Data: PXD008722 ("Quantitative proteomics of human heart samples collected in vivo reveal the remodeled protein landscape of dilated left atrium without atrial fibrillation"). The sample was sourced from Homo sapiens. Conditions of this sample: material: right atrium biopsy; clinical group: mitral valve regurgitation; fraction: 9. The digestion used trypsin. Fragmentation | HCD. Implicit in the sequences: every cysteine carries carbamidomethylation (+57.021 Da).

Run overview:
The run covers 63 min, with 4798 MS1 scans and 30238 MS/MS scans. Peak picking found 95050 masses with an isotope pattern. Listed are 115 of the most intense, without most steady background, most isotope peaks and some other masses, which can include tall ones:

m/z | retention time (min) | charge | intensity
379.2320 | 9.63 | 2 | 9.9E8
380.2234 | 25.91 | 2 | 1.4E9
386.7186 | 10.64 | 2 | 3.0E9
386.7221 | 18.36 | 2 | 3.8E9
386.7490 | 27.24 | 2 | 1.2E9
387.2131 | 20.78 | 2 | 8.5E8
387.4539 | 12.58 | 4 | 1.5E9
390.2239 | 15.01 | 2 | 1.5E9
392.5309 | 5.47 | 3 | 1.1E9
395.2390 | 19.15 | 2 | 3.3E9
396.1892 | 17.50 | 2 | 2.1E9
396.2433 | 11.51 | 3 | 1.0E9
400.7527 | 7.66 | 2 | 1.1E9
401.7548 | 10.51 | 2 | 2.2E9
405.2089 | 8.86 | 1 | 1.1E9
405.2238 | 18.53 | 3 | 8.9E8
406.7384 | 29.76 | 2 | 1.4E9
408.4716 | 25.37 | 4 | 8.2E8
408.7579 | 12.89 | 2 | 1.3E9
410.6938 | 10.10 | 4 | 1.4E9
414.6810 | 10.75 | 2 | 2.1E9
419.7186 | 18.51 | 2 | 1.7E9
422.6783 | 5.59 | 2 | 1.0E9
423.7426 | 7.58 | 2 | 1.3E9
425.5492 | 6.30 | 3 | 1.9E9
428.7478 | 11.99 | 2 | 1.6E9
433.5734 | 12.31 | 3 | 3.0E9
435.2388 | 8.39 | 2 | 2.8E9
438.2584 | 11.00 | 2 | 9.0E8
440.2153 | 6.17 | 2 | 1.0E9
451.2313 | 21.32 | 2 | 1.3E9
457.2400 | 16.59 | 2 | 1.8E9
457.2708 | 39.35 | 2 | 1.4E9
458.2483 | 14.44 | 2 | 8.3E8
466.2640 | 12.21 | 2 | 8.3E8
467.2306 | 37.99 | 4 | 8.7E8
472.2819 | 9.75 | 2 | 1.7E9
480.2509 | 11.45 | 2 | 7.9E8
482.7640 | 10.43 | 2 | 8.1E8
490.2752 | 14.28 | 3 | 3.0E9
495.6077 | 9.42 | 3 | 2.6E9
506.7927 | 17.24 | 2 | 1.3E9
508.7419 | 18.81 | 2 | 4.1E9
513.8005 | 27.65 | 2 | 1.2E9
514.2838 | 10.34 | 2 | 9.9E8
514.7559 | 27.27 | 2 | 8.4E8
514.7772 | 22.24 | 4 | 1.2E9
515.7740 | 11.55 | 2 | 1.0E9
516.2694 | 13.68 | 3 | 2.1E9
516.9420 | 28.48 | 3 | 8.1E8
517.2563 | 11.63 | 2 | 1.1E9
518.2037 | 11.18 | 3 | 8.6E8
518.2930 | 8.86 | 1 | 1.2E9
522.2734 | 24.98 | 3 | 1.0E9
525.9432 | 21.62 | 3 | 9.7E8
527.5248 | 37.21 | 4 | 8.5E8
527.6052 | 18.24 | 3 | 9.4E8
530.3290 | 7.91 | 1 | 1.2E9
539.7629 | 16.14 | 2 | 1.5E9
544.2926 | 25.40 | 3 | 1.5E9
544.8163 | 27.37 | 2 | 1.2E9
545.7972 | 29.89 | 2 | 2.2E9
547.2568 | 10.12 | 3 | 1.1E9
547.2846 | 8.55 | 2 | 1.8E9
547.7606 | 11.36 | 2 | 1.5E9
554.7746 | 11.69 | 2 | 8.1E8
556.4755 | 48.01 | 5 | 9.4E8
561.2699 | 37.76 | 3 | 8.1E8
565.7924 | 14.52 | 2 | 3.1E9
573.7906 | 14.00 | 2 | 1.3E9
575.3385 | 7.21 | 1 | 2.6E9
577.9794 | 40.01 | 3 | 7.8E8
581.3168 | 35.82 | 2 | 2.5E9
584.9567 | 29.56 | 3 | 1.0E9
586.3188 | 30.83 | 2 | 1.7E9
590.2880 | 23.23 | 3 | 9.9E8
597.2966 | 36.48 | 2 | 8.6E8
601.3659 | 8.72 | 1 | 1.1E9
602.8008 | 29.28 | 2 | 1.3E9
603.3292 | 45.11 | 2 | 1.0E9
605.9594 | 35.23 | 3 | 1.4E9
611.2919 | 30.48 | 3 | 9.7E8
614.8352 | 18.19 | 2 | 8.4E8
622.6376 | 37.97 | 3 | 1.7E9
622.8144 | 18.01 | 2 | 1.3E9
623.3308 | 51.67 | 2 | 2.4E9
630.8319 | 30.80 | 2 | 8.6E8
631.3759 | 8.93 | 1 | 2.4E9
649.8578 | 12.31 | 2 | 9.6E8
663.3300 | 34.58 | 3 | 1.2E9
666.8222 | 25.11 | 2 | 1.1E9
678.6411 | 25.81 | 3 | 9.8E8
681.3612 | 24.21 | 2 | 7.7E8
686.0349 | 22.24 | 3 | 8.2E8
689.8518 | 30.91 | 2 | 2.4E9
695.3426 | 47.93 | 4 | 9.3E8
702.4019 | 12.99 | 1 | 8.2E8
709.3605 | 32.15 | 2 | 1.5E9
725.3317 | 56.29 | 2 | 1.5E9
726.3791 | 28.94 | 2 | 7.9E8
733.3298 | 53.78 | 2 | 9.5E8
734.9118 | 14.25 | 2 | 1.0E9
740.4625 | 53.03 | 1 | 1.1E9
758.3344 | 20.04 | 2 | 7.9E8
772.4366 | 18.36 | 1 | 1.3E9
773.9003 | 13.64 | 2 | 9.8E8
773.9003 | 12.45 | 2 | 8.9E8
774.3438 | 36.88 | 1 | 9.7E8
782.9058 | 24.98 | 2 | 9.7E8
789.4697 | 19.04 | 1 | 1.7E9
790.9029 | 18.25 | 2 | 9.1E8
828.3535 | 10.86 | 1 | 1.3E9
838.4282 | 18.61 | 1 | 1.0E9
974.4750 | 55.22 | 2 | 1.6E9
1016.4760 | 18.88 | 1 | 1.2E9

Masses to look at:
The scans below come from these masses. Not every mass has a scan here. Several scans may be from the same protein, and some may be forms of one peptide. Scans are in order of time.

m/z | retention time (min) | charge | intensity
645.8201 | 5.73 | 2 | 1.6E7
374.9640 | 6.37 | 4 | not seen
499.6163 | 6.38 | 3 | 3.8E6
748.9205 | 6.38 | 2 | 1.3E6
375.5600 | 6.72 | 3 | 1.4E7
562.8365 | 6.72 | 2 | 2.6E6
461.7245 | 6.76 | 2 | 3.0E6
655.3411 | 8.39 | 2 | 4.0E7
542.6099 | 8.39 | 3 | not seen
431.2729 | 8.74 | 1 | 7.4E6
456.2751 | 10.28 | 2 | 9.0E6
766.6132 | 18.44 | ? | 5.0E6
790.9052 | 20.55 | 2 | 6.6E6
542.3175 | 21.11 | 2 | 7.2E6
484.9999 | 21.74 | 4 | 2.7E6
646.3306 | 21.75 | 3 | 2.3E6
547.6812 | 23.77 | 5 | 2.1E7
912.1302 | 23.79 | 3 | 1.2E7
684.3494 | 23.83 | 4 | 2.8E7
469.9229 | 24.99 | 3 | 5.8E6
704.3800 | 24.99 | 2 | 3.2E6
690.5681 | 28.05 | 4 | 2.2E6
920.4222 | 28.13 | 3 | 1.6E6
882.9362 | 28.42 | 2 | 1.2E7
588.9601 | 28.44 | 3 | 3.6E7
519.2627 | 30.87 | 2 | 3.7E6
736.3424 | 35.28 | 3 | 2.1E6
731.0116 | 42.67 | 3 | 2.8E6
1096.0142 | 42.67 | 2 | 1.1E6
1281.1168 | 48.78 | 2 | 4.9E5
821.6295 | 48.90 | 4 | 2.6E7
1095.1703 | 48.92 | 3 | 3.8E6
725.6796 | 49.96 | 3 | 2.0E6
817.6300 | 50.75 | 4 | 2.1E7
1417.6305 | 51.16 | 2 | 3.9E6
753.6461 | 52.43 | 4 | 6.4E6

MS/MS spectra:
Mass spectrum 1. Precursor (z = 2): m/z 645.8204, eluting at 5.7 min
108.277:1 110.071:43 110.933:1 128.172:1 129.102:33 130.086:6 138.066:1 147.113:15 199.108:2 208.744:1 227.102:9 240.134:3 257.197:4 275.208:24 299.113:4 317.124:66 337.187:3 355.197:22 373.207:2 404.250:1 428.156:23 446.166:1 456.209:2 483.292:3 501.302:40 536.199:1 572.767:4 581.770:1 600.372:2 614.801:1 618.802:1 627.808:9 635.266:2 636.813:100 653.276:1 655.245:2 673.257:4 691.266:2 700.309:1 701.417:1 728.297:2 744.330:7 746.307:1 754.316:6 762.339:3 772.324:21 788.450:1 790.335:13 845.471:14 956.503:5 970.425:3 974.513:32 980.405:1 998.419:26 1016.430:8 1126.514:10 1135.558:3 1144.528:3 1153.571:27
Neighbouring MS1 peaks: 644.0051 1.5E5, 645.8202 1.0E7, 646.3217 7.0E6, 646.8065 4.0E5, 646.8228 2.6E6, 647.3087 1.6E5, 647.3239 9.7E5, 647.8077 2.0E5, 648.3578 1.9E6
Annotation: no assignments
Proposed sequence: no peptide assigned

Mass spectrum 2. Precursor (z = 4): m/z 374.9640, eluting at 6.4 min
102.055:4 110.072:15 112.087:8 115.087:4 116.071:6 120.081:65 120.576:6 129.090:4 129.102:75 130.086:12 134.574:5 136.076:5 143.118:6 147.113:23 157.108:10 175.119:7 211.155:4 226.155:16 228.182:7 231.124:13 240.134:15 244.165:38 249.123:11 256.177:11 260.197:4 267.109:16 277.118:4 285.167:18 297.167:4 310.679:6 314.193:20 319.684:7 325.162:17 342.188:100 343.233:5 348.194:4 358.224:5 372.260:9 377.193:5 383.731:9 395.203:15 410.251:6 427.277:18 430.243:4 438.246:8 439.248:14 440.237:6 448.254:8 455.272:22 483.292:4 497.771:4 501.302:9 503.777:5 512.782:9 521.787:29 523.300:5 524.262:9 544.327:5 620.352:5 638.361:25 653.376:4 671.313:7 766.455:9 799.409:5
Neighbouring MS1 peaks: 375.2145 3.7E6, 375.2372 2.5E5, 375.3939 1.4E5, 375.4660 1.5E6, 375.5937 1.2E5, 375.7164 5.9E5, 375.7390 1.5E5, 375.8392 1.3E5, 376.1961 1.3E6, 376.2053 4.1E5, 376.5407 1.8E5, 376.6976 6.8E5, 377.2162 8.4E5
Annotation: 342.188 -> b3; 129.102 -> y1-18; 120.081 -> immonium F; 244.165 -> y2; 521.787 -> y8^2; 638.361 -> y5; 147.113 -> y1; 455.272 -> b4; 314.193 -> a3; 427.277 -> a4; 285.167 -> b2; 325.162 -> b3-17; 267.109 -> int. HE; 226.155 -> y2-18; 110.072 -> immonium H; 395.203 -> int. EKH; 439.248 -> y7-18^2; 130.086 -> y1-17; 249.123 -> int. FE-28; 372.260 -> y3; 766.455 -> y6; 512.782 -> y8-18^2; 501.302 -> y4; 383.731 -> y6^2; 438.246 -> b4-17; 112.087 -> immonium R-17; 448.254 -> y7^2; 319.684 -> y5^2; 310.679 -> y5-18^2; 523.300 -> int. KHEK; 134.574 -> b2-17^2; 620.352 -> y5-18; 377.193 -> int. EKH-18; 483.292 -> y4-18; 102.055 -> immonium E; 277.118 -> int. FE; 348.194 -> y8^3; 430.243 -> b7^2
Proposed sequence: RQGLFEKHEKPK
Match probability: 99%

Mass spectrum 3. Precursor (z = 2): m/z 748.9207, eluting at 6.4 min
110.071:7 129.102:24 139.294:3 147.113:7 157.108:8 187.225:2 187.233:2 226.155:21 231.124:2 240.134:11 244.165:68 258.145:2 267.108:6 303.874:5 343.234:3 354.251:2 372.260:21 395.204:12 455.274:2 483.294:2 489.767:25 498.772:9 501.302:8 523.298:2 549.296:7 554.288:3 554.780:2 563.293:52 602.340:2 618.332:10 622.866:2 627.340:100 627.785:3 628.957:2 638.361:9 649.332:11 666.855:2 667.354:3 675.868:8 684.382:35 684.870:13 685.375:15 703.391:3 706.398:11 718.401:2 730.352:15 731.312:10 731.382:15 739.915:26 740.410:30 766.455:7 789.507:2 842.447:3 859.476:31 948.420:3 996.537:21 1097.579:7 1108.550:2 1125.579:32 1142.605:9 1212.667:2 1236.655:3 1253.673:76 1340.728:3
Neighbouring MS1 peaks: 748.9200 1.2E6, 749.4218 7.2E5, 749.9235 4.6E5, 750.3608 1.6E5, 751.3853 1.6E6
Same neutral mass as scan 2, at another charge and at about the same time. The peaks in common include that scan's b4, y1, y2, y3, y4, y5 and y6.
Annotation: 627.340 -> b10^2; 1253.673 -> b10; 244.165 -> y2; 563.293 -> b9^2; 1125.579 -> b9; 859.476 -> b7; 740.410 -> precursor-17^2; 739.915 -> precursor-18^2; 489.767 -> b8-18^2; 129.102 -> y1-18; 226.155 -> y2-18; 996.537 -> b8; 372.260 -> y3; 731.382 -> b6; 395.204 -> int. EKH; 240.134 -> int. EK-18; 618.332 -> b10-18^2; 498.772 -> b8^2; 638.361 -> y5; 675.868 -> b11^2; 501.302 -> y4; 766.455 -> y6; 147.113 -> y1; 110.071 -> immonium H; 1097.579 -> a9; 267.108 -> int. HE; 842.447 -> b7-17; 1236.655 -> b10-17; 667.354 -> b11-17^2; 554.288 -> b9-18^2; 1340.728 -> y11; 703.391 -> a6; 354.251 -> y3-18; 554.780 -> b9-17^2; 602.340 -> b5; 666.855 -> b11-18^2; 1108.550 -> b9-17; 455.274 -> b4; 258.145 -> int. EK; 483.294 -> y4-18; 523.298 -> int. KHEK; 1212.667 -> y10
Proposed sequence: RQGLFEKHEKPK
Match probability: 99%

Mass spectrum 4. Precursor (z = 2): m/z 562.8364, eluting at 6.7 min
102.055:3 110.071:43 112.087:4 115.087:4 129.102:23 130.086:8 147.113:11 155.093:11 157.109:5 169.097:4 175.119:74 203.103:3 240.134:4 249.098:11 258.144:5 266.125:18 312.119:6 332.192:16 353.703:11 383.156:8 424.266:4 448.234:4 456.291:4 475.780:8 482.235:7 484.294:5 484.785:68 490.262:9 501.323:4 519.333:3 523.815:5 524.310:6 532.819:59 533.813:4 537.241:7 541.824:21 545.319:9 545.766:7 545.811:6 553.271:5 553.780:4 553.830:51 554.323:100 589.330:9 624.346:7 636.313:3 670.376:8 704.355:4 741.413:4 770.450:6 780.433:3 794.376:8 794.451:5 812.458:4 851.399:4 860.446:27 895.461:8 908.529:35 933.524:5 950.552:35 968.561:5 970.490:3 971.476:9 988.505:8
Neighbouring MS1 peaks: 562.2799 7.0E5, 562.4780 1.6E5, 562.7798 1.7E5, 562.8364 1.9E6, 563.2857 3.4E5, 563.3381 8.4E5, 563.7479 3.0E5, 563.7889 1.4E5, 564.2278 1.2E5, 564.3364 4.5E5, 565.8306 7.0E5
Annotation: 554.323 -> precursor-17^2; 175.119 -> y1; 553.830 -> precursor-18^2; 950.552 -> b9; 475.780 -> b9^2; 624.346 -> b6; 933.524 -> b9-17; 484.294 -> y4-17; 157.109 -> y1-18; 794.451 -> b8; 112.087 -> immonium R-17; 501.323 -> y4; 169.097 -> b2; 424.266 -> b4; 102.055 -> immonium E
Proposed sequence: APVRAEAVRR
Match probability: 95%

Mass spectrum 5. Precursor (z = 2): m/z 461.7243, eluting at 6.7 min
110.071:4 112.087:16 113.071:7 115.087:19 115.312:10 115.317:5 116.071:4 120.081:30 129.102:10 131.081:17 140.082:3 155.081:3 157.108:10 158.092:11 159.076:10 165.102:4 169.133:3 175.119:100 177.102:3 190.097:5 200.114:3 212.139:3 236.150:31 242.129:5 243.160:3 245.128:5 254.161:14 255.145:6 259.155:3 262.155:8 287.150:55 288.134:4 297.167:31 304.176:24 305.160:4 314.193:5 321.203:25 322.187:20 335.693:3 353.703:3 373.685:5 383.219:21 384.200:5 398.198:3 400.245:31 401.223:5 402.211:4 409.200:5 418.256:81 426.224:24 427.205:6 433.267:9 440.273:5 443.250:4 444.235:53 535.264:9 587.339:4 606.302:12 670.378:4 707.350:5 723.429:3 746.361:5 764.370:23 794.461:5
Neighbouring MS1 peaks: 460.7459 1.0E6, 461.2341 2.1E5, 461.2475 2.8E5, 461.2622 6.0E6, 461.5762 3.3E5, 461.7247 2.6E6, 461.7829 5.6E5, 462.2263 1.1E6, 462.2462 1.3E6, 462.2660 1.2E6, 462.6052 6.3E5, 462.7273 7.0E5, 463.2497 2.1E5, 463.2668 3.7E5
Annotation: 175.119 -> y1; 764.370 -> y7; 131.081 -> a2; 112.087 -> immonium R-17; 606.302 -> y5; 158.092 -> y1-17; 159.076 -> b2; 157.108 -> y1-18; 535.264 -> y4; 746.361 -> y7-18; 409.200 -> y8-18^2; 707.350 -> y6; 373.685 -> y7-18^2
Proposed sequence: SAGTATQMR
Match probability: 99%

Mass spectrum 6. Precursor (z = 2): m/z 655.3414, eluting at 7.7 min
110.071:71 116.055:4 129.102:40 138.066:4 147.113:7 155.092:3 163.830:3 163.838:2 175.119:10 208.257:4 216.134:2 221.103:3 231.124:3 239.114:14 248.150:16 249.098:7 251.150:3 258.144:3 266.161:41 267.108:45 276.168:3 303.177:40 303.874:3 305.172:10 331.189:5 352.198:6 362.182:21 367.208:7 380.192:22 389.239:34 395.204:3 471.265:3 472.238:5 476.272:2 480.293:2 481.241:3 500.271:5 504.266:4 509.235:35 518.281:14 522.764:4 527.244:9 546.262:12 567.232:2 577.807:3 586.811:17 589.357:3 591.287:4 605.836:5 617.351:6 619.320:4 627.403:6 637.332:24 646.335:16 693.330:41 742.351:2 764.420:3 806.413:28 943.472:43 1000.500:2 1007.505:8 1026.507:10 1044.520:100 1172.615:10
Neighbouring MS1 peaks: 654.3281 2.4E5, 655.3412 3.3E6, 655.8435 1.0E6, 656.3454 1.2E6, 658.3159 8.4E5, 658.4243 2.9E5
Annotation: 1044.520 -> y10; 110.071 -> immonium H; 943.472 -> y9; 693.330 -> y7; 266.161 -> b2; 303.177 -> y3; 806.413 -> y8; 586.811 -> y11^2; 248.150 -> b2-18; 646.335 -> precursor-18^2; 239.114 -> int. TH; 546.262 -> y6; 1026.507 -> y10-18; 175.119 -> y1; 1172.615 -> y11; 1007.505 -> b9; 367.208 -> b3; 617.351 -> b5; 352.198 -> int. THI; 472.238 -> y9^2; 522.764 -> y10^2; 504.266 -> b4; 577.807 -> y11-18^2; 589.357 -> a5; 221.103 -> int. TH-18; 251.150 -> int. HI; 764.420 -> b6; 476.272 -> a4; 480.293 -> int. KTHI
Proposed sequence: HKTHIFGADGAR
Match probability: 99%

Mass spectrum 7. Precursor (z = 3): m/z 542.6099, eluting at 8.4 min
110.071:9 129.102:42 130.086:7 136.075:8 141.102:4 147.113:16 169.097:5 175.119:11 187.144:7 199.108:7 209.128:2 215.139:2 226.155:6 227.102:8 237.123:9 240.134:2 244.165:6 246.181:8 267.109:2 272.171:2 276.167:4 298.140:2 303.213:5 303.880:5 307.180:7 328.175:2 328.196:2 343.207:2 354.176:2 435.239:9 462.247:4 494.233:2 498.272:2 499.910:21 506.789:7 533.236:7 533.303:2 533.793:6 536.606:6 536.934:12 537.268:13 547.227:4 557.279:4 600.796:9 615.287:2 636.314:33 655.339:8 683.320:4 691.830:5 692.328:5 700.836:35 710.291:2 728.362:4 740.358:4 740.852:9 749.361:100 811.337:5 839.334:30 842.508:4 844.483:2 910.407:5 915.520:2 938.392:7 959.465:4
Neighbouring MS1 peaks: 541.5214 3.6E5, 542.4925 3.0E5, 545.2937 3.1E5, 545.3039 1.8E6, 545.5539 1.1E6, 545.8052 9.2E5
Annotation: 749.361 -> y13^2; 700.836 -> y12^2; 636.314 -> y11^2; 499.910 -> y13^3; 537.268 -> precursor-17^3+i; 536.934 -> precursor-17^3; 175.119 -> y1; 600.796 -> y10^2; 740.852 -> y13-17^2; 110.071 -> immonium H; 227.102 -> int. PE; 307.180 -> y5^2; 199.108 -> int. PE-28; 536.606 -> precursor-18^3; 226.155 -> b2; 692.328 -> y12-17^2; 691.830 -> y12-18^2; 169.097 -> b3-18^2; 740.358 -> y13-18^2; 959.465 -> y8-17; 557.279 -> y9^2; 209.128 -> b2-17; 272.171 -> y2; 343.207 -> y3; 298.140 -> int. PEA
Proposed sequence: KPEASHSFENRAPR
Match probability: 99%

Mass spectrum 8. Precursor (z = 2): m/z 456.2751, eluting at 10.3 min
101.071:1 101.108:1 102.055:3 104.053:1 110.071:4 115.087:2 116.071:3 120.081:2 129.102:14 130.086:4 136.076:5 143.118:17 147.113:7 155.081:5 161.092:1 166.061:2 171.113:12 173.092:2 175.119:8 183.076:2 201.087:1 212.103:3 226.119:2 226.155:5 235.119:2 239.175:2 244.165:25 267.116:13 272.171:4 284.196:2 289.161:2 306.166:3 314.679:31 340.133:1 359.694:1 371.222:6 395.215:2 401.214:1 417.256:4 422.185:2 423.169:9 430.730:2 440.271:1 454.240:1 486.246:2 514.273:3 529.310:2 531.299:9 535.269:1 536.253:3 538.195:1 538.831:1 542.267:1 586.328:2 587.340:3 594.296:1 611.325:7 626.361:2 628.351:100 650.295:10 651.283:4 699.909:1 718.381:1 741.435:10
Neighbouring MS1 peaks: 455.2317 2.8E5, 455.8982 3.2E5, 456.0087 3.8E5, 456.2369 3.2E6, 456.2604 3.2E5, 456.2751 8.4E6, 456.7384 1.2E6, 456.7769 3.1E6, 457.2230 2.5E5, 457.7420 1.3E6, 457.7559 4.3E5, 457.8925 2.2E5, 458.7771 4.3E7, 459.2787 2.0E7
Annotation: 628.351 -> y5; 314.679 -> y5^2; 143.118 -> a2; 171.113 -> b2; 741.435 -> y6; 531.299 -> y4; 175.119 -> y1; 611.325 -> y5-17; 371.222 -> y6^2; 417.256 -> y3; 306.166 -> y5-17^2; 514.273 -> y4-17; 212.103 -> int. PN; 289.161 -> y2; 284.196 -> b3; 101.108 -> immonium K; 454.240 -> int. PNKN
Proposed sequence: GIIPNKNR
Match probability: 99%

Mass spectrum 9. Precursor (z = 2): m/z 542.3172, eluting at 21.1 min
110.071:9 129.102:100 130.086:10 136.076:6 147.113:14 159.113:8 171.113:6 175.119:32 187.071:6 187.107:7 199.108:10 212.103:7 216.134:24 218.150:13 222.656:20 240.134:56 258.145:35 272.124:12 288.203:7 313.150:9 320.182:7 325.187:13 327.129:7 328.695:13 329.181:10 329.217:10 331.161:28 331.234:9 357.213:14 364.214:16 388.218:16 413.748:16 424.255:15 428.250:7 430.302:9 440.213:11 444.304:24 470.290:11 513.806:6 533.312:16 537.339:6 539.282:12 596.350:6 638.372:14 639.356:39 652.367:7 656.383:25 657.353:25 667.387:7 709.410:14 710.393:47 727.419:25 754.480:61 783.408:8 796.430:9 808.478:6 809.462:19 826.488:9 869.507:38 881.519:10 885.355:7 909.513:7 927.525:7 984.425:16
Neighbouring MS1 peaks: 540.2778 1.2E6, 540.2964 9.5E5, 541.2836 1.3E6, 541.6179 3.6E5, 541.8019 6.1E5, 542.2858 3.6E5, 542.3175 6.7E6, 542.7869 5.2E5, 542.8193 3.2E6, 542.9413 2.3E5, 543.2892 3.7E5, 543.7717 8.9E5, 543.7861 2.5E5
Annotation: 240.134 -> b3-18; 710.393 -> y6-17; 639.356 -> y5-17; 258.145 -> b3; 175.119 -> y1; 727.419 -> y6; 656.383 -> y5; 444.304 -> y3; 809.462 -> y7-17; 533.312 -> precursor-18^2; 364.214 -> y6^2; 413.748 -> y7^2; 357.213 -> b4; 638.372 -> y5-18; 709.410 -> y6-18; 328.695 -> y5^2; 470.290 -> y8^2; 329.217 -> a4; 881.519 -> a9; 826.488 -> y7; 796.430 -> b8; 320.182 -> y5-17^2; 288.203 -> y2; 428.250 -> b5; 909.513 -> b9; 808.478 -> y7-18; 171.113 -> int. VA; 513.806 -> y9^2
Proposed sequence: GSLVAPDRLR
Match probability: 99%

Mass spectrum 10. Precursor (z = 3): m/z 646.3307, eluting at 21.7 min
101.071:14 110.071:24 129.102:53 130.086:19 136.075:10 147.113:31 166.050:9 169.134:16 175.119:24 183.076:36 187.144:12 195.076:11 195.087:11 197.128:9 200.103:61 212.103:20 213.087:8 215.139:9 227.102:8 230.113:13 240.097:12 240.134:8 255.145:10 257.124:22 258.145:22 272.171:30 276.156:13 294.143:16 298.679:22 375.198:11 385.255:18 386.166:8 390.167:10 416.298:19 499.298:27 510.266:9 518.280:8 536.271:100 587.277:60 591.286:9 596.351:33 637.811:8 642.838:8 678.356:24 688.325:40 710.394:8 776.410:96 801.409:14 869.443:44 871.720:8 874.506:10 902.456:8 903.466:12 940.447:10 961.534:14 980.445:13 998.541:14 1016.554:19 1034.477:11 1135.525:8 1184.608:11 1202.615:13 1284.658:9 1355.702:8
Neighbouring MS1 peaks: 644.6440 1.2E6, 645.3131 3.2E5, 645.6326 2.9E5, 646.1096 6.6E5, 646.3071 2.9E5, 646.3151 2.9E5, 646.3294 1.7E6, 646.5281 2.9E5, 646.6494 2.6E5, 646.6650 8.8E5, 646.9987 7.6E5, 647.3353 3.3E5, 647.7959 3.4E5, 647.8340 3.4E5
Annotation: 536.271 -> y4; 776.410 -> y14^2; 200.103 -> b2; 129.102 -> y1-18; 869.443 -> y16^2; 183.076 -> b2-17; 147.113 -> y1; 110.071 -> immonium H; 678.356 -> y12^2; 257.124 -> b3; 258.145 -> y2-18; 130.086 -> y1-17; 169.134 -> int. PV-28; 101.071 -> immonium Q; 961.534 -> y8; 276.156 -> y2; 240.097 -> b3-17; 195.087 -> int. GH; 874.506 -> y7; 136.075 -> immonium Y; 390.167 -> int. PYE; 1284.658 -> y11; 197.128 -> int. PV; 591.286 -> int. PVAGHE; 642.838 -> y11^2; 1355.702 -> y12; 227.102 -> int. EP; 386.166 -> b4
Proposed sequence: AQGEPVAGHESPKIPYEK
Match probability: 99%

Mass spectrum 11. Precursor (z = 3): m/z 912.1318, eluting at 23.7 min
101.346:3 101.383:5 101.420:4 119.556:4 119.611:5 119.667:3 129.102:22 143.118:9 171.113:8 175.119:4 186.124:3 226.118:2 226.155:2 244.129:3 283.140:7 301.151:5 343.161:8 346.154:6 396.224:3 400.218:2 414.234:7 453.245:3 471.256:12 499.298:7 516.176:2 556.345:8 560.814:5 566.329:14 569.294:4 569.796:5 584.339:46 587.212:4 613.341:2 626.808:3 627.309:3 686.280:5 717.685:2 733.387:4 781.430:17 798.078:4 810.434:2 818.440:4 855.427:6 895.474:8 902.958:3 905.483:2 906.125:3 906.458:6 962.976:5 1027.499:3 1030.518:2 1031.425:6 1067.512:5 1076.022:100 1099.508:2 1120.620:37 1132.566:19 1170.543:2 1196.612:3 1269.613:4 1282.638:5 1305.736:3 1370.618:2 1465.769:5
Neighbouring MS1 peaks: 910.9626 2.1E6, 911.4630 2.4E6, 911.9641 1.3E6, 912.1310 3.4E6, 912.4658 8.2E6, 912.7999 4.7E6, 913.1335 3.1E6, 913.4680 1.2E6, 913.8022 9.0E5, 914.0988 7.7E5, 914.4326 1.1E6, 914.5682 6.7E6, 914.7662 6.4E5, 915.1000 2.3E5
Annotation: 1076.022 -> y19^2; 584.339 -> b6; 1120.620 -> y10; 1132.566 -> y20^2; 781.430 -> y7; 566.329 -> b6-18; 471.256 -> b5; 143.118 -> a2; 895.474 -> y8; 343.161 -> b4; 171.113 -> b2; 556.345 -> a6; 499.298 -> y4; 414.234 -> int. GDKL; 283.140 -> int. NPA; 906.458 -> precursor-17^3; 855.427 -> y23^3; 346.154 -> int. CGK; 301.151 -> int. GDK; 962.976 -> y17^2; 1282.638 -> y23^2; 1067.512 -> y19-17^2; 560.814 -> y10^2; 1465.769 -> y13; 686.280 -> int. PECEAV; 175.119 -> y1; 1269.613 -> b12; 818.440 -> y15^2; 587.212 -> int. PECEA; 733.387 -> y13^2; 244.129 -> int. DK; 186.124 -> int. GK; 1196.612 -> y21^2; 1305.736 -> y12; 453.245 -> b5-18; 1027.499 -> y18^2; 906.125 -> precursor-18^3; 1170.543 -> b11; 1099.508 -> b10; 613.341 -> y5; 400.218 -> int. VGDK; 226.155 -> int. KP; 810.434 -> b8; 516.176 -> int. PECE
Proposed sequence: AVGDKLPECEAVCGKPKNPANPVQR
Match probability: 99%

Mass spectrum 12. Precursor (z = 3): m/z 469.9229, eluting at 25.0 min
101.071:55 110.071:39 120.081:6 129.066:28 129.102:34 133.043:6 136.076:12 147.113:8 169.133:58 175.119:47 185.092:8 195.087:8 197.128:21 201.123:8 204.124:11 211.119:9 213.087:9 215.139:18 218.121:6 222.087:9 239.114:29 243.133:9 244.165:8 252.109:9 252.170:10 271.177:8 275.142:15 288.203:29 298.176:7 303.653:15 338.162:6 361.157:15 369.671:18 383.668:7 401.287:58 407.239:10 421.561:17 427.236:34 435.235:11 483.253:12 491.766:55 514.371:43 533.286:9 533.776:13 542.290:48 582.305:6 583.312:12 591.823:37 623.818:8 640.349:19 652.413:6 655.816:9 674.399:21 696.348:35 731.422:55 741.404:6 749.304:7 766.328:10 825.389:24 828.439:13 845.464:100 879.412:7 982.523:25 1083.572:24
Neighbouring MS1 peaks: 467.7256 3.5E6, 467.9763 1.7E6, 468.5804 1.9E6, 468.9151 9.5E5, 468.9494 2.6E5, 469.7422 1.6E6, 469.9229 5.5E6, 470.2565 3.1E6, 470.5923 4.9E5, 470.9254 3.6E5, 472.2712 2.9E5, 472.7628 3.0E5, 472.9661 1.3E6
Annotation: 845.464 -> y7; 401.287 -> y3; 169.133 -> int. PV-28; 491.766 -> y8^2; 101.071 -> a2; 731.422 -> y6; 542.290 -> y9^2; 175.119 -> y1; 514.371 -> y4; 110.071 -> immonium H; 591.823 -> y10^2; 427.236 -> y11^3; 288.203 -> y2; 239.114 -> int. TH; 129.066 -> b2; 982.523 -> y8; 1083.572 -> y9; 674.399 -> y5; 197.128 -> int. PV; 640.349 -> y11^2; 533.776 -> y9-17^2; 828.439 -> y7-17; 583.312 -> y10-17^2; 483.253 -> y8-17^2; 435.235 -> int. PVTH; 533.286 -> y9-18^2; 252.109 -> int. HN; 211.119 -> int. TH-28; 201.123 -> int. VT; 271.177 -> y2-17; 298.176 -> int. PVT; 133.043 -> immonium C(cam)
Proposed sequence: GAPVTHNGCLLLR
Match probability: 99%

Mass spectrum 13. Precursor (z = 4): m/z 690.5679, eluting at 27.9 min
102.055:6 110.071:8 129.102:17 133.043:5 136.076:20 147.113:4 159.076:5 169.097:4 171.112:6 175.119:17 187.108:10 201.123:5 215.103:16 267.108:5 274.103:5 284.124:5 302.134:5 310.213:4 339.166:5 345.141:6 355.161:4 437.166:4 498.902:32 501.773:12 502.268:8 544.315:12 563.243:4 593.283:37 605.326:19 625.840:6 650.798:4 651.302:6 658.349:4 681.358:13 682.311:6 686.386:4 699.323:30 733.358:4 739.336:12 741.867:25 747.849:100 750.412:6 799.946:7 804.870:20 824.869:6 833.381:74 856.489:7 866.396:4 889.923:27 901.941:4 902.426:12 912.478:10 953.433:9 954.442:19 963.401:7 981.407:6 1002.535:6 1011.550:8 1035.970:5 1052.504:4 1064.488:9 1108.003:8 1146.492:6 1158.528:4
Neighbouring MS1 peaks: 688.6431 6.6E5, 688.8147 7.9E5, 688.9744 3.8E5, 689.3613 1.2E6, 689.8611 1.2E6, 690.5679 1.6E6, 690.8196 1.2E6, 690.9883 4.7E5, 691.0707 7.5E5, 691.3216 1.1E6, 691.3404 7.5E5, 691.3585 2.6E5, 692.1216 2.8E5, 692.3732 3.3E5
Annotation: 747.849 -> y12^2; 833.381 -> y14^2; 593.283 -> y9^2; 498.902 -> y12^3; 699.323 -> y11^2; 889.923 -> y15^2; 804.870 -> y13^2; 136.076 -> immonium Y; 954.442 -> y16^2; 175.119 -> y1; 215.103 -> b2; 739.336 -> y12-17^2; 187.108 -> a2; 1064.488 -> y18^2; 1108.003 -> y19^2; 963.401 -> b10-18; 824.869 -> y14-17^2; 102.055 -> immonium E; 981.407 -> b10; 345.141 -> int. DSAA; 171.112 -> int. IG; 651.302 -> y10^2+i; 302.134 -> b3; 133.043 -> immonium C(cam); 1035.970 -> y17^2; 159.076 -> int. SA; 284.124 -> b3-18; 274.103 -> int. DSA; 650.798 -> y10^2; 866.396 -> y7; 355.161 -> b4-18; 437.166 -> int. SGYE; 1158.528 -> y20^2
Proposed sequence: VDSAATSGYEIGNPPDYRGQSCMKR
Match probability: 99%

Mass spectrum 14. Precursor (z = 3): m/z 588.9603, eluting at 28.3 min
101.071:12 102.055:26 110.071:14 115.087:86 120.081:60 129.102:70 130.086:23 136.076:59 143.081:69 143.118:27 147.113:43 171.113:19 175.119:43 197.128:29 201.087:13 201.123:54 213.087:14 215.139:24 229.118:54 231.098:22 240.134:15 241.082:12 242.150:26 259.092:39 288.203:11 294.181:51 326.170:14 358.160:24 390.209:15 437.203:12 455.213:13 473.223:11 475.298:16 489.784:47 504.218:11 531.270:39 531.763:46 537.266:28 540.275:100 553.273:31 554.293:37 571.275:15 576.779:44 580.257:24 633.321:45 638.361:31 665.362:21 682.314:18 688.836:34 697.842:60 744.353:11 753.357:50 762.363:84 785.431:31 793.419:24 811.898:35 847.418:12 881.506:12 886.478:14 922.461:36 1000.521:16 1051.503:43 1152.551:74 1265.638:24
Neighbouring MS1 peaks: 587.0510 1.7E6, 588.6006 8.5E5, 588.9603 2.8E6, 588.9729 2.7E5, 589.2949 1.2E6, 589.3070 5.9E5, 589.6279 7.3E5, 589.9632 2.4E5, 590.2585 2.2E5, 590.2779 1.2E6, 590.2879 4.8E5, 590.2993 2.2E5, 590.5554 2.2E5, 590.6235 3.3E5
Annotation: 115.087 -> a2; 762.363 -> y12^2; 1152.551 -> y9; 129.102 -> y1-18; 143.081 -> b2; 120.081 -> immonium F; 697.842 -> y11^2; 201.123 -> int. VE-28; 229.118 -> int. VE; 294.181 -> y2; 753.357 -> y12-18^2; 633.321 -> y10^2; 576.779 -> y9^2; 1051.503 -> y8; 147.113 -> y1; 259.092 -> int. EQ(+0.98); 922.461 -> y7; 811.898 -> y13^2; 688.836 -> y11-18^2; 197.128 -> int. LT-18; 537.266 -> y4; 143.118 -> int. AV-28; 102.055 -> immonium E; 242.150 -> b3; 793.419 -> y6; 358.160 -> int. VEQ(+0.98); 215.139 -> int. LT; 1265.638 -> y10; 130.086 -> y1-17; 231.098 -> int. TE; 665.362 -> y5; 171.113 -> int. AV; 213.087 -> int. TE-18; 101.071 -> immonium Q; 241.082 -> int. EQ(+0.98)-18; 847.418 -> y14^2; 473.223 -> int. EQ(+0.98)LT
Proposed sequence: AAVEQ(+0.98)LTEEQKNEFK
Match probability: 99%

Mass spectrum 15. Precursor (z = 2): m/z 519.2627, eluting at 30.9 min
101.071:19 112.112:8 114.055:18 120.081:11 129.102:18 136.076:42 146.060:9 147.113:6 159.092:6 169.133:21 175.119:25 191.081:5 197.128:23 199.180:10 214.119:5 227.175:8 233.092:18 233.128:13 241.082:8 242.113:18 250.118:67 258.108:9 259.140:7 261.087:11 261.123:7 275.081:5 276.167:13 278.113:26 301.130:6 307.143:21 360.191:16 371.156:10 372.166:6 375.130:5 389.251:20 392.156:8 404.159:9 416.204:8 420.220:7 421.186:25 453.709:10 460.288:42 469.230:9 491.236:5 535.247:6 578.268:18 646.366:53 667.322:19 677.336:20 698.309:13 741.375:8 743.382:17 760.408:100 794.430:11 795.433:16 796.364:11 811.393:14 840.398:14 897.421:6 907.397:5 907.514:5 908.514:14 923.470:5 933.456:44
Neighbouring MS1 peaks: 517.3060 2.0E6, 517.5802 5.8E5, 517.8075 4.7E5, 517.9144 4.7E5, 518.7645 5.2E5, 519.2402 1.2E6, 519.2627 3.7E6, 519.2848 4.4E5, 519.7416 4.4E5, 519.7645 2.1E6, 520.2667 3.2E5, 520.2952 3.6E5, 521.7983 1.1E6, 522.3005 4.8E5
Annotation: 760.408 -> y6; 250.118 -> a2; 646.366 -> y5; 136.076 -> immonium Y; 460.288 -> y4; 278.113 -> b2; 175.119 -> y1; 389.251 -> y3; 743.382 -> y6-17; 276.167 -> y2; 261.087 -> b2-17; 392.156 -> b3; 259.140 -> y2-17; 301.130 -> int. NW; 372.166 -> int. NWA; 159.092 -> immonium W; 923.470 -> y7; 375.130 -> b3-17
Proposed sequence: NYNWAITR
Match probability: 99%

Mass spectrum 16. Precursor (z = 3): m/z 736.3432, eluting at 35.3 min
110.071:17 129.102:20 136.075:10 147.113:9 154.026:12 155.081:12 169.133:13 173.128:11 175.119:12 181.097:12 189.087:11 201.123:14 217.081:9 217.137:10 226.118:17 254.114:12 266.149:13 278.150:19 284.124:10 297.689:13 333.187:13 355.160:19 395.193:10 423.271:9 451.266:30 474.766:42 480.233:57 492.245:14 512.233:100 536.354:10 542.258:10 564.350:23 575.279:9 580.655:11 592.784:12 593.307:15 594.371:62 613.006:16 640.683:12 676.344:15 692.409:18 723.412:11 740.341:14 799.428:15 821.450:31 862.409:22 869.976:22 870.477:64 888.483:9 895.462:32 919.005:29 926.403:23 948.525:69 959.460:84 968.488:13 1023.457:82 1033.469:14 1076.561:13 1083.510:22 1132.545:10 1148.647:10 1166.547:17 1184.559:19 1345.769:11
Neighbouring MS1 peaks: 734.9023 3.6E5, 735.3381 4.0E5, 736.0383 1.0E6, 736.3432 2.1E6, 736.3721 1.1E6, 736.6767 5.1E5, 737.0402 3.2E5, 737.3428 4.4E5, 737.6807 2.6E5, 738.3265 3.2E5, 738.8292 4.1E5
Annotation: 512.233 -> y9^2; 1023.457 -> y9; 821.450 -> b7; 451.266 -> b4; 926.403 -> y8; 564.350 -> b5; 1083.510 -> b9; 1184.559 -> b10; 692.409 -> b6; 110.071 -> immonium H; 1166.547 -> b10-18; 740.341 -> y6; 201.123 -> b2; 968.488 -> b8; 333.187 -> y3; 592.784 -> b10^2; 175.119 -> y1; 173.128 -> a2; 536.354 -> a5; 284.124 -> int. PGE; 542.258 -> b9^2; 423.271 -> a4
Proposed sequence: ISIHIQEM(+15.99)DTPGEMLM(+31.99)TGR
Match probability: 45%
Alternatives: ISIHIQEM(+15.99)DTPGEM(+31.99)LMTGR, 45%
Too few site-determining ions to place the modification firmly.

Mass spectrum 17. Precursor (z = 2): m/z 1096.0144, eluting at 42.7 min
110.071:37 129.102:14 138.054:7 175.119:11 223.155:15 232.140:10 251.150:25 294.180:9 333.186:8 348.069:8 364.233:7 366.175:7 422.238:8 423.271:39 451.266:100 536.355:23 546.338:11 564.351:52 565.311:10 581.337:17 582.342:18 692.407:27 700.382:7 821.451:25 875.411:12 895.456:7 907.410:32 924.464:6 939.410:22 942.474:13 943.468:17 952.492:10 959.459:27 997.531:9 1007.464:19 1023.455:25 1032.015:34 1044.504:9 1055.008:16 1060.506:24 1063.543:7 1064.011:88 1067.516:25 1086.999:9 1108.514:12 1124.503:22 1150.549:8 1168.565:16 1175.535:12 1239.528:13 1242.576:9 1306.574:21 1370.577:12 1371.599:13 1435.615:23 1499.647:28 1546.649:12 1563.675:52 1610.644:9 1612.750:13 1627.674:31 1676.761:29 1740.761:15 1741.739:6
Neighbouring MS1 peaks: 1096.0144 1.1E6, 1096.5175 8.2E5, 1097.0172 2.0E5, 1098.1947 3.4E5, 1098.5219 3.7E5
Annotation: 451.266 -> b4; 1064.011 -> precursor-64^2; 564.351 -> b5; 1563.675 -> y14-64; 423.271 -> a4; 110.071 -> immonium H; 907.410 -> y16-64^2; 1627.674 -> y14; 1676.761 -> y15-64; 692.407 -> b6; 959.459 -> y9-64; 251.150 -> int. IH; 1067.516 -> b9; 821.451 -> b7; 1023.455 -> y9; 1060.506 -> y10-64; 536.355 -> a5; 1435.615 -> y13-64; 939.410 -> y16^2; 1124.503 -> y10; 1306.574 -> y12-64; 1168.565 -> b10; 1740.761 -> y15; 223.155 -> int. IH-28; 1239.528 -> y11; 1370.577 -> y12; 1175.535 -> y11-64; 175.119 -> y1; 546.338 -> b5-18; 952.492 -> b8; 232.140 -> y2; 1610.644 -> y14-17; 1086.999 -> precursor-18^2; 333.186 -> y3; 1150.549 -> b10-18; 364.233 -> int. IHI
Proposed sequence: ISIHIQEMDTPGEM(+15.99)LM(+15.99)TGR
Match probability: 99%

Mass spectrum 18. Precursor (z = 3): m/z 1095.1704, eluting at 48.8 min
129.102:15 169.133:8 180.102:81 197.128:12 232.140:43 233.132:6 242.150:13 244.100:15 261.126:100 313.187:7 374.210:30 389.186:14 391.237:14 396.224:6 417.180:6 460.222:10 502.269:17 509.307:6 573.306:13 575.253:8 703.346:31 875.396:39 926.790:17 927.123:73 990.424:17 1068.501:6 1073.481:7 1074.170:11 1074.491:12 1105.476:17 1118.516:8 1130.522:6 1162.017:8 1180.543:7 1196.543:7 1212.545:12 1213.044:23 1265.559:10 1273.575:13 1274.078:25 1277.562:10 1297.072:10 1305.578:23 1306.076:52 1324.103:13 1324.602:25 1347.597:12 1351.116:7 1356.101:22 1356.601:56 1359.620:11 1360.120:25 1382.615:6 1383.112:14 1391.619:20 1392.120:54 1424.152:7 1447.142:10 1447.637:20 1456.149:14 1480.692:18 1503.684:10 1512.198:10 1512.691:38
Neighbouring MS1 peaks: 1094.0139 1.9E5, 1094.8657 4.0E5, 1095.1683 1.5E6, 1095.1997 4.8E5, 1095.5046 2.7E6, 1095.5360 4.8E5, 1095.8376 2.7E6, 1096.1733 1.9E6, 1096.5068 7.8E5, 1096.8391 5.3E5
Annotation: 261.126 -> b2; 1356.601 -> y24^2+i; 1392.120 -> y25^2+i; 1306.076 -> y23^2+i; 232.140 -> y2; 875.396 -> y8; 703.346 -> y6; 374.210 -> b3; 1274.078 -> y23-64^2+i; 1324.602 -> y24-64^2+i; 1360.120 -> y25-64^2+i; 1213.044 -> y21^2+i; 1305.578 -> y23^2; 1356.101 -> y24^2; 1391.619 -> y25^2; 1447.637 -> y26-17^2+i; 1105.476 -> y19^2; 502.269 -> b4; 990.424 -> y9; 389.186 -> int. M(+15.99)LQ; 1383.112 -> y25-17^2; 1324.103 -> y24-64^2; 573.306 -> b5; 1273.575 -> y23-64^2; 1347.597 -> y24-17^2; 1212.545 -> y21^2; 197.128 -> b2-64; 1359.620 -> y25-64^2; 460.222 -> int. M(+15.99)LQA; 1512.198 -> y27^2; 1503.684 -> y27-17^2; 1265.559 -> y11; 1297.072 -> y23-17^2; 1447.142 -> y26-17^2; 1162.017 -> y20^2; 575.253 -> y5; 1118.516 -> y10; 1196.543 -> b21-17^2; 1180.543 -> y21-64^2; 313.187 -> int. LQA; 1073.481 -> y19-64^2; 1382.615 -> y25-18^2; 509.307 -> b5-64; 233.132 -> a2
Proposed sequence: IM(+15.99)LQATGETITEDDIEELM(+15.99)KDGDKNNDGR
Match probability: 99%

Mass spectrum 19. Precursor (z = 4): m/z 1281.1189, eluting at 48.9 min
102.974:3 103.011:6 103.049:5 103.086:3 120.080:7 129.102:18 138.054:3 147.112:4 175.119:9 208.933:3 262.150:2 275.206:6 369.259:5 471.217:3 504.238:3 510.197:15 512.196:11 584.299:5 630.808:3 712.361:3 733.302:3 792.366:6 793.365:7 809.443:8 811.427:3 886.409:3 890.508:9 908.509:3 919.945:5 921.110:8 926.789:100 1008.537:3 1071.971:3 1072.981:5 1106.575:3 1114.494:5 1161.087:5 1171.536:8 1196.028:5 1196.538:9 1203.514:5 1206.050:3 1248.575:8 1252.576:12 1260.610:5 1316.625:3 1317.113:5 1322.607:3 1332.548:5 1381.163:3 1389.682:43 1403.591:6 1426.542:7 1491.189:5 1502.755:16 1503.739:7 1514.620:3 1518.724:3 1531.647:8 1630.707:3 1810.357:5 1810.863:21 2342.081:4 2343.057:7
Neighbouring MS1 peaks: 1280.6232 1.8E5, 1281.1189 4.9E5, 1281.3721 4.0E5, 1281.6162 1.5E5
Annotation: no assignments
Proposed sequence: unidentified

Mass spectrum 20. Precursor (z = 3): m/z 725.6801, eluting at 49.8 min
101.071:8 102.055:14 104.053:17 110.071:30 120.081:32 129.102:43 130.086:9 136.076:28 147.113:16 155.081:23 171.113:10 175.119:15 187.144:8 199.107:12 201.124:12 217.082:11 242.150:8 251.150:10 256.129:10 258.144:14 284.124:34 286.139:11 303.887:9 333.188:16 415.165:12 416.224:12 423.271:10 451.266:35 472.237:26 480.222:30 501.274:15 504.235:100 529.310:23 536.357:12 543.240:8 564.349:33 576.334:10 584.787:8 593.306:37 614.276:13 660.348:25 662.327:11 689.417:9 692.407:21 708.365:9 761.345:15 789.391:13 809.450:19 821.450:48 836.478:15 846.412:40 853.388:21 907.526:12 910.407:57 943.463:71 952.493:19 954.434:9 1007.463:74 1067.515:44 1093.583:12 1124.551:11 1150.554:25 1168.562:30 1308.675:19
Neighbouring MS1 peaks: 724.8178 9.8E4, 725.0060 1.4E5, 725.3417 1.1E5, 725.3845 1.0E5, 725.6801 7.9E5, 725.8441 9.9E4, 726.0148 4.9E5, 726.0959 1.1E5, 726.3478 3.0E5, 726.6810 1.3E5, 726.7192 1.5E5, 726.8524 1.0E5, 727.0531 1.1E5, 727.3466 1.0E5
Against scan 17, the neutral mass is about 16.00 Da lighter. Recurring here: that scan's b5, b6, b7, b8, b9, b10, y1 and y3. Shifted by that mass: scan 17's y9 to 1007.463.
Annotation: 504.235 -> y9^2; 1007.463 -> y9; 943.463 -> y9-64; 910.407 -> y8; 821.450 -> b7; 1067.515 -> b9; 846.412 -> y8-64; 593.306 -> y5; 451.266 -> b4; 284.124 -> int. PGE; 564.349 -> b5; 110.071 -> immonium H; 480.222 -> y4; 1168.562 -> b10; 472.237 -> y9-64^2; 660.348 -> y6-64; 1150.554 -> b10-18; 155.081 -> int. PG; 529.310 -> y5-64; 692.407 -> b6; 853.388 -> y7; 952.493 -> b8; 104.053 -> immonium M; 333.188 -> y3; 175.119 -> y1; 102.055 -> immonium E; 789.391 -> y7-64; 199.107 -> int. TP; 201.124 -> b2; 536.357 -> a5; 416.224 -> y4-64; 415.165 -> int. PGEM; 217.082 -> int. DT; 423.271 -> a4; 256.129 -> int. TPG; 171.113 -> int. TP-28; 251.150 -> int. IH; 584.787 -> b10^2; 101.071 -> immonium Q; 242.150 -> int. IQ
Proposed sequence: ISIHIQEMDTPGEMLM(+15.99)TGR
Match probability: 99%

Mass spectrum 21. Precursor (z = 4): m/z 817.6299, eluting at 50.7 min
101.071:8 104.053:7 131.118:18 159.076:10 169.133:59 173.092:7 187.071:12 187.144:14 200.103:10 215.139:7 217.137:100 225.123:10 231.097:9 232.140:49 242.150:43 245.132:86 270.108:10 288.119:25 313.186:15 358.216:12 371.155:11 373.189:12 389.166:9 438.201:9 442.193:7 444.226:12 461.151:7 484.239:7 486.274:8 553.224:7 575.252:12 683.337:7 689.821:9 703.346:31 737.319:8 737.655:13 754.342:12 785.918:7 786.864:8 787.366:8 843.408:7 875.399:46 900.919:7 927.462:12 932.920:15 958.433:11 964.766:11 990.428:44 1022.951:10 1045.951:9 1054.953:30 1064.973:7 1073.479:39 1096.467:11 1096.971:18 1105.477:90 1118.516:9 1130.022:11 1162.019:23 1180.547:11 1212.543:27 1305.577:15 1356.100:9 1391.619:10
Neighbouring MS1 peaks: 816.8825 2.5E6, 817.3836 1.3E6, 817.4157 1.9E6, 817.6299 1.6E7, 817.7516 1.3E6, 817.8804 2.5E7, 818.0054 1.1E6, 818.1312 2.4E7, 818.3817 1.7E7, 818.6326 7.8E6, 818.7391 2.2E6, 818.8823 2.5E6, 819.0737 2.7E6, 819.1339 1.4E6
Against scan 18, this peptide measures about 16.00 Da lighter. Shared peaks include scan 18's y9, y10, y19^2, y20^2, y21^2, y23^2, y24^2 and y25^2. Shifted by that mass: that scan's b2 to 245.132, b3 to 358.216, b4 to 486.274.
Annotation: 217.137 -> a2; 1105.477 -> y19^2; 245.132 -> b2; 232.140 -> y2; 875.399 -> y8; 990.428 -> y9; 242.150 -> int. LQ; 1073.479 -> y19-64^2; 703.346 -> y6; 1054.953 -> y18^2; 1212.543 -> y21^2; 288.119 -> int. TGE; 1162.019 -> y20^2; 1096.971 -> y19-17^2; 1305.577 -> y23^2; 932.920 -> y16^2; 313.186 -> int. LQA; 187.144 -> int. TI-28; 737.655 -> y19^3+i; 754.342 -> y13^2; 575.252 -> y5; 358.216 -> b3; 373.189 -> int. MLQ; 187.071 -> int. GE; 927.462 -> b9-18; 444.226 -> int. MLQA; 1130.022 -> y20-64^2; 1180.547 -> y21-64^2; 1096.467 -> y19-18^2; 270.108 -> int. TGE-18; 1391.619 -> y25^2; 159.076 -> int. TG; 1022.951 -> y18-64^2; 200.103 -> int. QA; 1045.951 -> y18-18^2; 438.201 -> y8^2; 1118.516 -> y10; 689.821 -> y12^2; 389.166 -> int. TGET; 231.097 -> int. ET; 1356.100 -> y24^2; 101.071 -> immonium Q; 486.274 -> b4; 737.319 -> y19^3; 173.092 -> int. AT; 461.151 -> int. TEDD; 900.919 -> y16-64^2; 215.139 -> int. TI; 104.053 -> immonium M
Proposed sequence: IMLQATGETITEDDIEELM(+15.99)KDGDKNNDGR
Match probability: 99%

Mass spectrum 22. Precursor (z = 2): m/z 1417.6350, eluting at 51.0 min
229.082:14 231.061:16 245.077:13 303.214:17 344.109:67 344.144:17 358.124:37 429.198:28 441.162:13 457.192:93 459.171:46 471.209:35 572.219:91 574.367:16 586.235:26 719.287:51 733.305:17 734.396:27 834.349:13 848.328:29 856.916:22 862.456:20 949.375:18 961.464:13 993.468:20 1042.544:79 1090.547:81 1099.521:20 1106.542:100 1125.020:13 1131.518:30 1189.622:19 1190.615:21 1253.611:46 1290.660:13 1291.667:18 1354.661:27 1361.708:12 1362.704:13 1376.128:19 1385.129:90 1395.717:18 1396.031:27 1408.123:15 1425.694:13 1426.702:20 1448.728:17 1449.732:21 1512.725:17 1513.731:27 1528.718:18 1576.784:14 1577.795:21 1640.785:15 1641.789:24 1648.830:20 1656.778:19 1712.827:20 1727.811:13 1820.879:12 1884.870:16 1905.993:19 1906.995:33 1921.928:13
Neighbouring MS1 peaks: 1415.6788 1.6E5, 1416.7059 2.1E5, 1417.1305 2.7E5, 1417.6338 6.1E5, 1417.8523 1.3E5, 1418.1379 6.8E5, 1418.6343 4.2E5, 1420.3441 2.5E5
Annotation: 1090.547 -> y9; 1253.611 -> y10; 358.124 -> b3; 471.209 -> b4; 1354.661 -> y11; 734.396 -> y6; 586.235 -> b5; 862.456 -> y7; 1656.778 -> y15; 1528.718 -> y13; 303.214 -> y2; 733.305 -> b6; 574.367 -> y5; 229.082 -> b2; 834.349 -> b7; 1125.020 -> y21^2; 1727.811 -> y16
Proposed sequence: (+42.01)-ADEIDFTTGDAGASSTYPMQCSALRK
Match probability: 99%

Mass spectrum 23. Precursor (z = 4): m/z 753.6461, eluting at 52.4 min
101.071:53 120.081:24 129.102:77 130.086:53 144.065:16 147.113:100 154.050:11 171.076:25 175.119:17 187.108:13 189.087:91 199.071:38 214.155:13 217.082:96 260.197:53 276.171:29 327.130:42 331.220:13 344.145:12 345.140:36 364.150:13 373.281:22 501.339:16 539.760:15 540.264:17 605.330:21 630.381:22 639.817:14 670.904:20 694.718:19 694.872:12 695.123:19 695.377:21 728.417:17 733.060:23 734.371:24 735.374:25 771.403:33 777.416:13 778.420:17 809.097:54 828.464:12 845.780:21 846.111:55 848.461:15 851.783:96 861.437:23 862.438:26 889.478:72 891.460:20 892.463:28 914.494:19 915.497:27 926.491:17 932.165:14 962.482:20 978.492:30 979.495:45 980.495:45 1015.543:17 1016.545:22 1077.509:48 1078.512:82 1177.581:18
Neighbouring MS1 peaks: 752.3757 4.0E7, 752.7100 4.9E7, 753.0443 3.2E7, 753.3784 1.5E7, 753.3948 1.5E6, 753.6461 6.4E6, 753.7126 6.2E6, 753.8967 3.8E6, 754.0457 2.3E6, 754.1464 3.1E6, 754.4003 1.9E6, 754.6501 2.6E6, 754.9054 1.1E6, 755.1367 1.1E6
Annotation: no assignments
Proposed sequence: not identified
Several fragments fit a peptide of similar m/z: SEFKLELDDVTSNM(+15.99)EQIIK/3 at m/z 752.37, with 147.113 -> y1; 217.082 -> b2; 260.197 -> y2; 364.150 -> b3; 373.281 -> y3; 501.339 -> y4; 605.330 -> b5; 630.381 -> y5; 734.371 -> b6; 777.416 -> y6; 891.460 -> y7; 962.482 -> b8; 978.492 -> y8; 1077.509 -> b9

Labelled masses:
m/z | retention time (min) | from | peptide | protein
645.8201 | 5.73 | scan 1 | unknown | -
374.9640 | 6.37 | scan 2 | RQGLFEKHEKPK | EML2
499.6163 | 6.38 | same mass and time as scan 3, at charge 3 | RQGLFEKHEKPK | EML2
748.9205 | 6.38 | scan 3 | RQGLFEKHEKPK | EML2
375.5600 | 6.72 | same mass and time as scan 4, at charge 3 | APVRAEAVRR | MYLK3
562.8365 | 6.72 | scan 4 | APVRAEAVRR | MYLK3
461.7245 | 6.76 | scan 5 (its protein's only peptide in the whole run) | SAGTATQMR | BAD (rests on one peptide)
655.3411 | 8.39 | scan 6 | HKTHIFGADGAR | NUBPL
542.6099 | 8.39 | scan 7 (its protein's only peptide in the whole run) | KPEASHSFENRAPR | NDUFV3 (rests on one peptide)
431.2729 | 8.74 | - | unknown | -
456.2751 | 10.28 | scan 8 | GIIPNKNR | TJP1
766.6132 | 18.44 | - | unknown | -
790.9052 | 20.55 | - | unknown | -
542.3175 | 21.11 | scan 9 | GSLVAPDRLR | AARS1
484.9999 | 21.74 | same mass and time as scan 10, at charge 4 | AQGEPVAGHESPKIPYEK | SEC31A
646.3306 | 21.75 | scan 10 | AQGEPVAGHESPKIPYEK | SEC31A
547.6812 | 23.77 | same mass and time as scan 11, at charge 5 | AVGDKLPECEAVCGKPKNPANPVQR | HP (or a close relative)
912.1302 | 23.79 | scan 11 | AVGDKLPECEAVCGKPKNPANPVQR | HP (or a close relative)
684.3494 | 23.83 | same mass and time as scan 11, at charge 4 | AVGDKLPECEAVCGKPKNPANPVQR | HP (or a close relative)
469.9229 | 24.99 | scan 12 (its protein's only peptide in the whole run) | GAPVTHNGCLLLR | RASIP1 (rests on one peptide)
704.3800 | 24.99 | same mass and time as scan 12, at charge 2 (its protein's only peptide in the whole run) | GAPVTHNGCLLLR | RASIP1 (rests on one peptide)
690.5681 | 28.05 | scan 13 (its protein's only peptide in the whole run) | VDSAATSGYEIGNPPDYRGQSCMKR | ACP1 (rests on one peptide)
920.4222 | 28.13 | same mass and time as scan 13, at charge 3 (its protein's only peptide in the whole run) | VDSAATSGYEIGNPPDYRGQSCMKR | ACP1 (rests on one peptide)
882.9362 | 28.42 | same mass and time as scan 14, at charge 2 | AAVEQ(+0.98)LTEEQKNEFK | TNNC1
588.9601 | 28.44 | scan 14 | AAVEQ(+0.98)LTEEQKNEFK | TNNC1
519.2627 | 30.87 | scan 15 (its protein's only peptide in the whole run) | NYNWAITR | MRPS26 (rests on one peptide)
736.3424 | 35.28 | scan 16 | ISIHIQEM(+15.99)DTPGEMLM(+31.99)TGR (site uncertain) | MYLK3
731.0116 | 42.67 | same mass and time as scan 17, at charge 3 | ISIHIQEMDTPGEM(+15.99)LM(+15.99)TGR | MYLK3
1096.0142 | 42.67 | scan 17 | ISIHIQEMDTPGEM(+15.99)LM(+15.99)TGR | MYLK3
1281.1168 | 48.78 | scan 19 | unknown | -
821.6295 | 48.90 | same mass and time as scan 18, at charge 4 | IM(+15.99)LQATGETITEDDIEELM(+15.99)KDGDKNNDGR | TNNC1
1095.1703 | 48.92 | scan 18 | IM(+15.99)LQATGETITEDDIEELM(+15.99)KDGDKNNDGR | TNNC1
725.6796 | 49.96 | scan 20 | ISIHIQEMDTPGEMLM(+15.99)TGR | MYLK3
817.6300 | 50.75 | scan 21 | IMLQATGETITEDDIEELM(+15.99)KDGDKNNDGR | TNNC1
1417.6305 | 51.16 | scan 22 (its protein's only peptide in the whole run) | (+42.01)-ADEIDFTTGDAGASSTYPMQCSALRK | EIF5A2 (rests on one peptide)
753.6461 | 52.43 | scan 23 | unknown | -

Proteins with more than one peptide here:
- Scans 4, 16, 17 and 20: 2 peptides of Myosin light chain kinase 3 (MYLK3, Q32MK0). These scans cover residues 335-353 and 466-475 of its 819 residues.
- Scans 14, 18 and 21: 2 peptides of Troponin C, slow skeletal and cardiac muscles (TNNC1, P63316). These scans cover residues 7-21 and 119-147 of its 161 residues.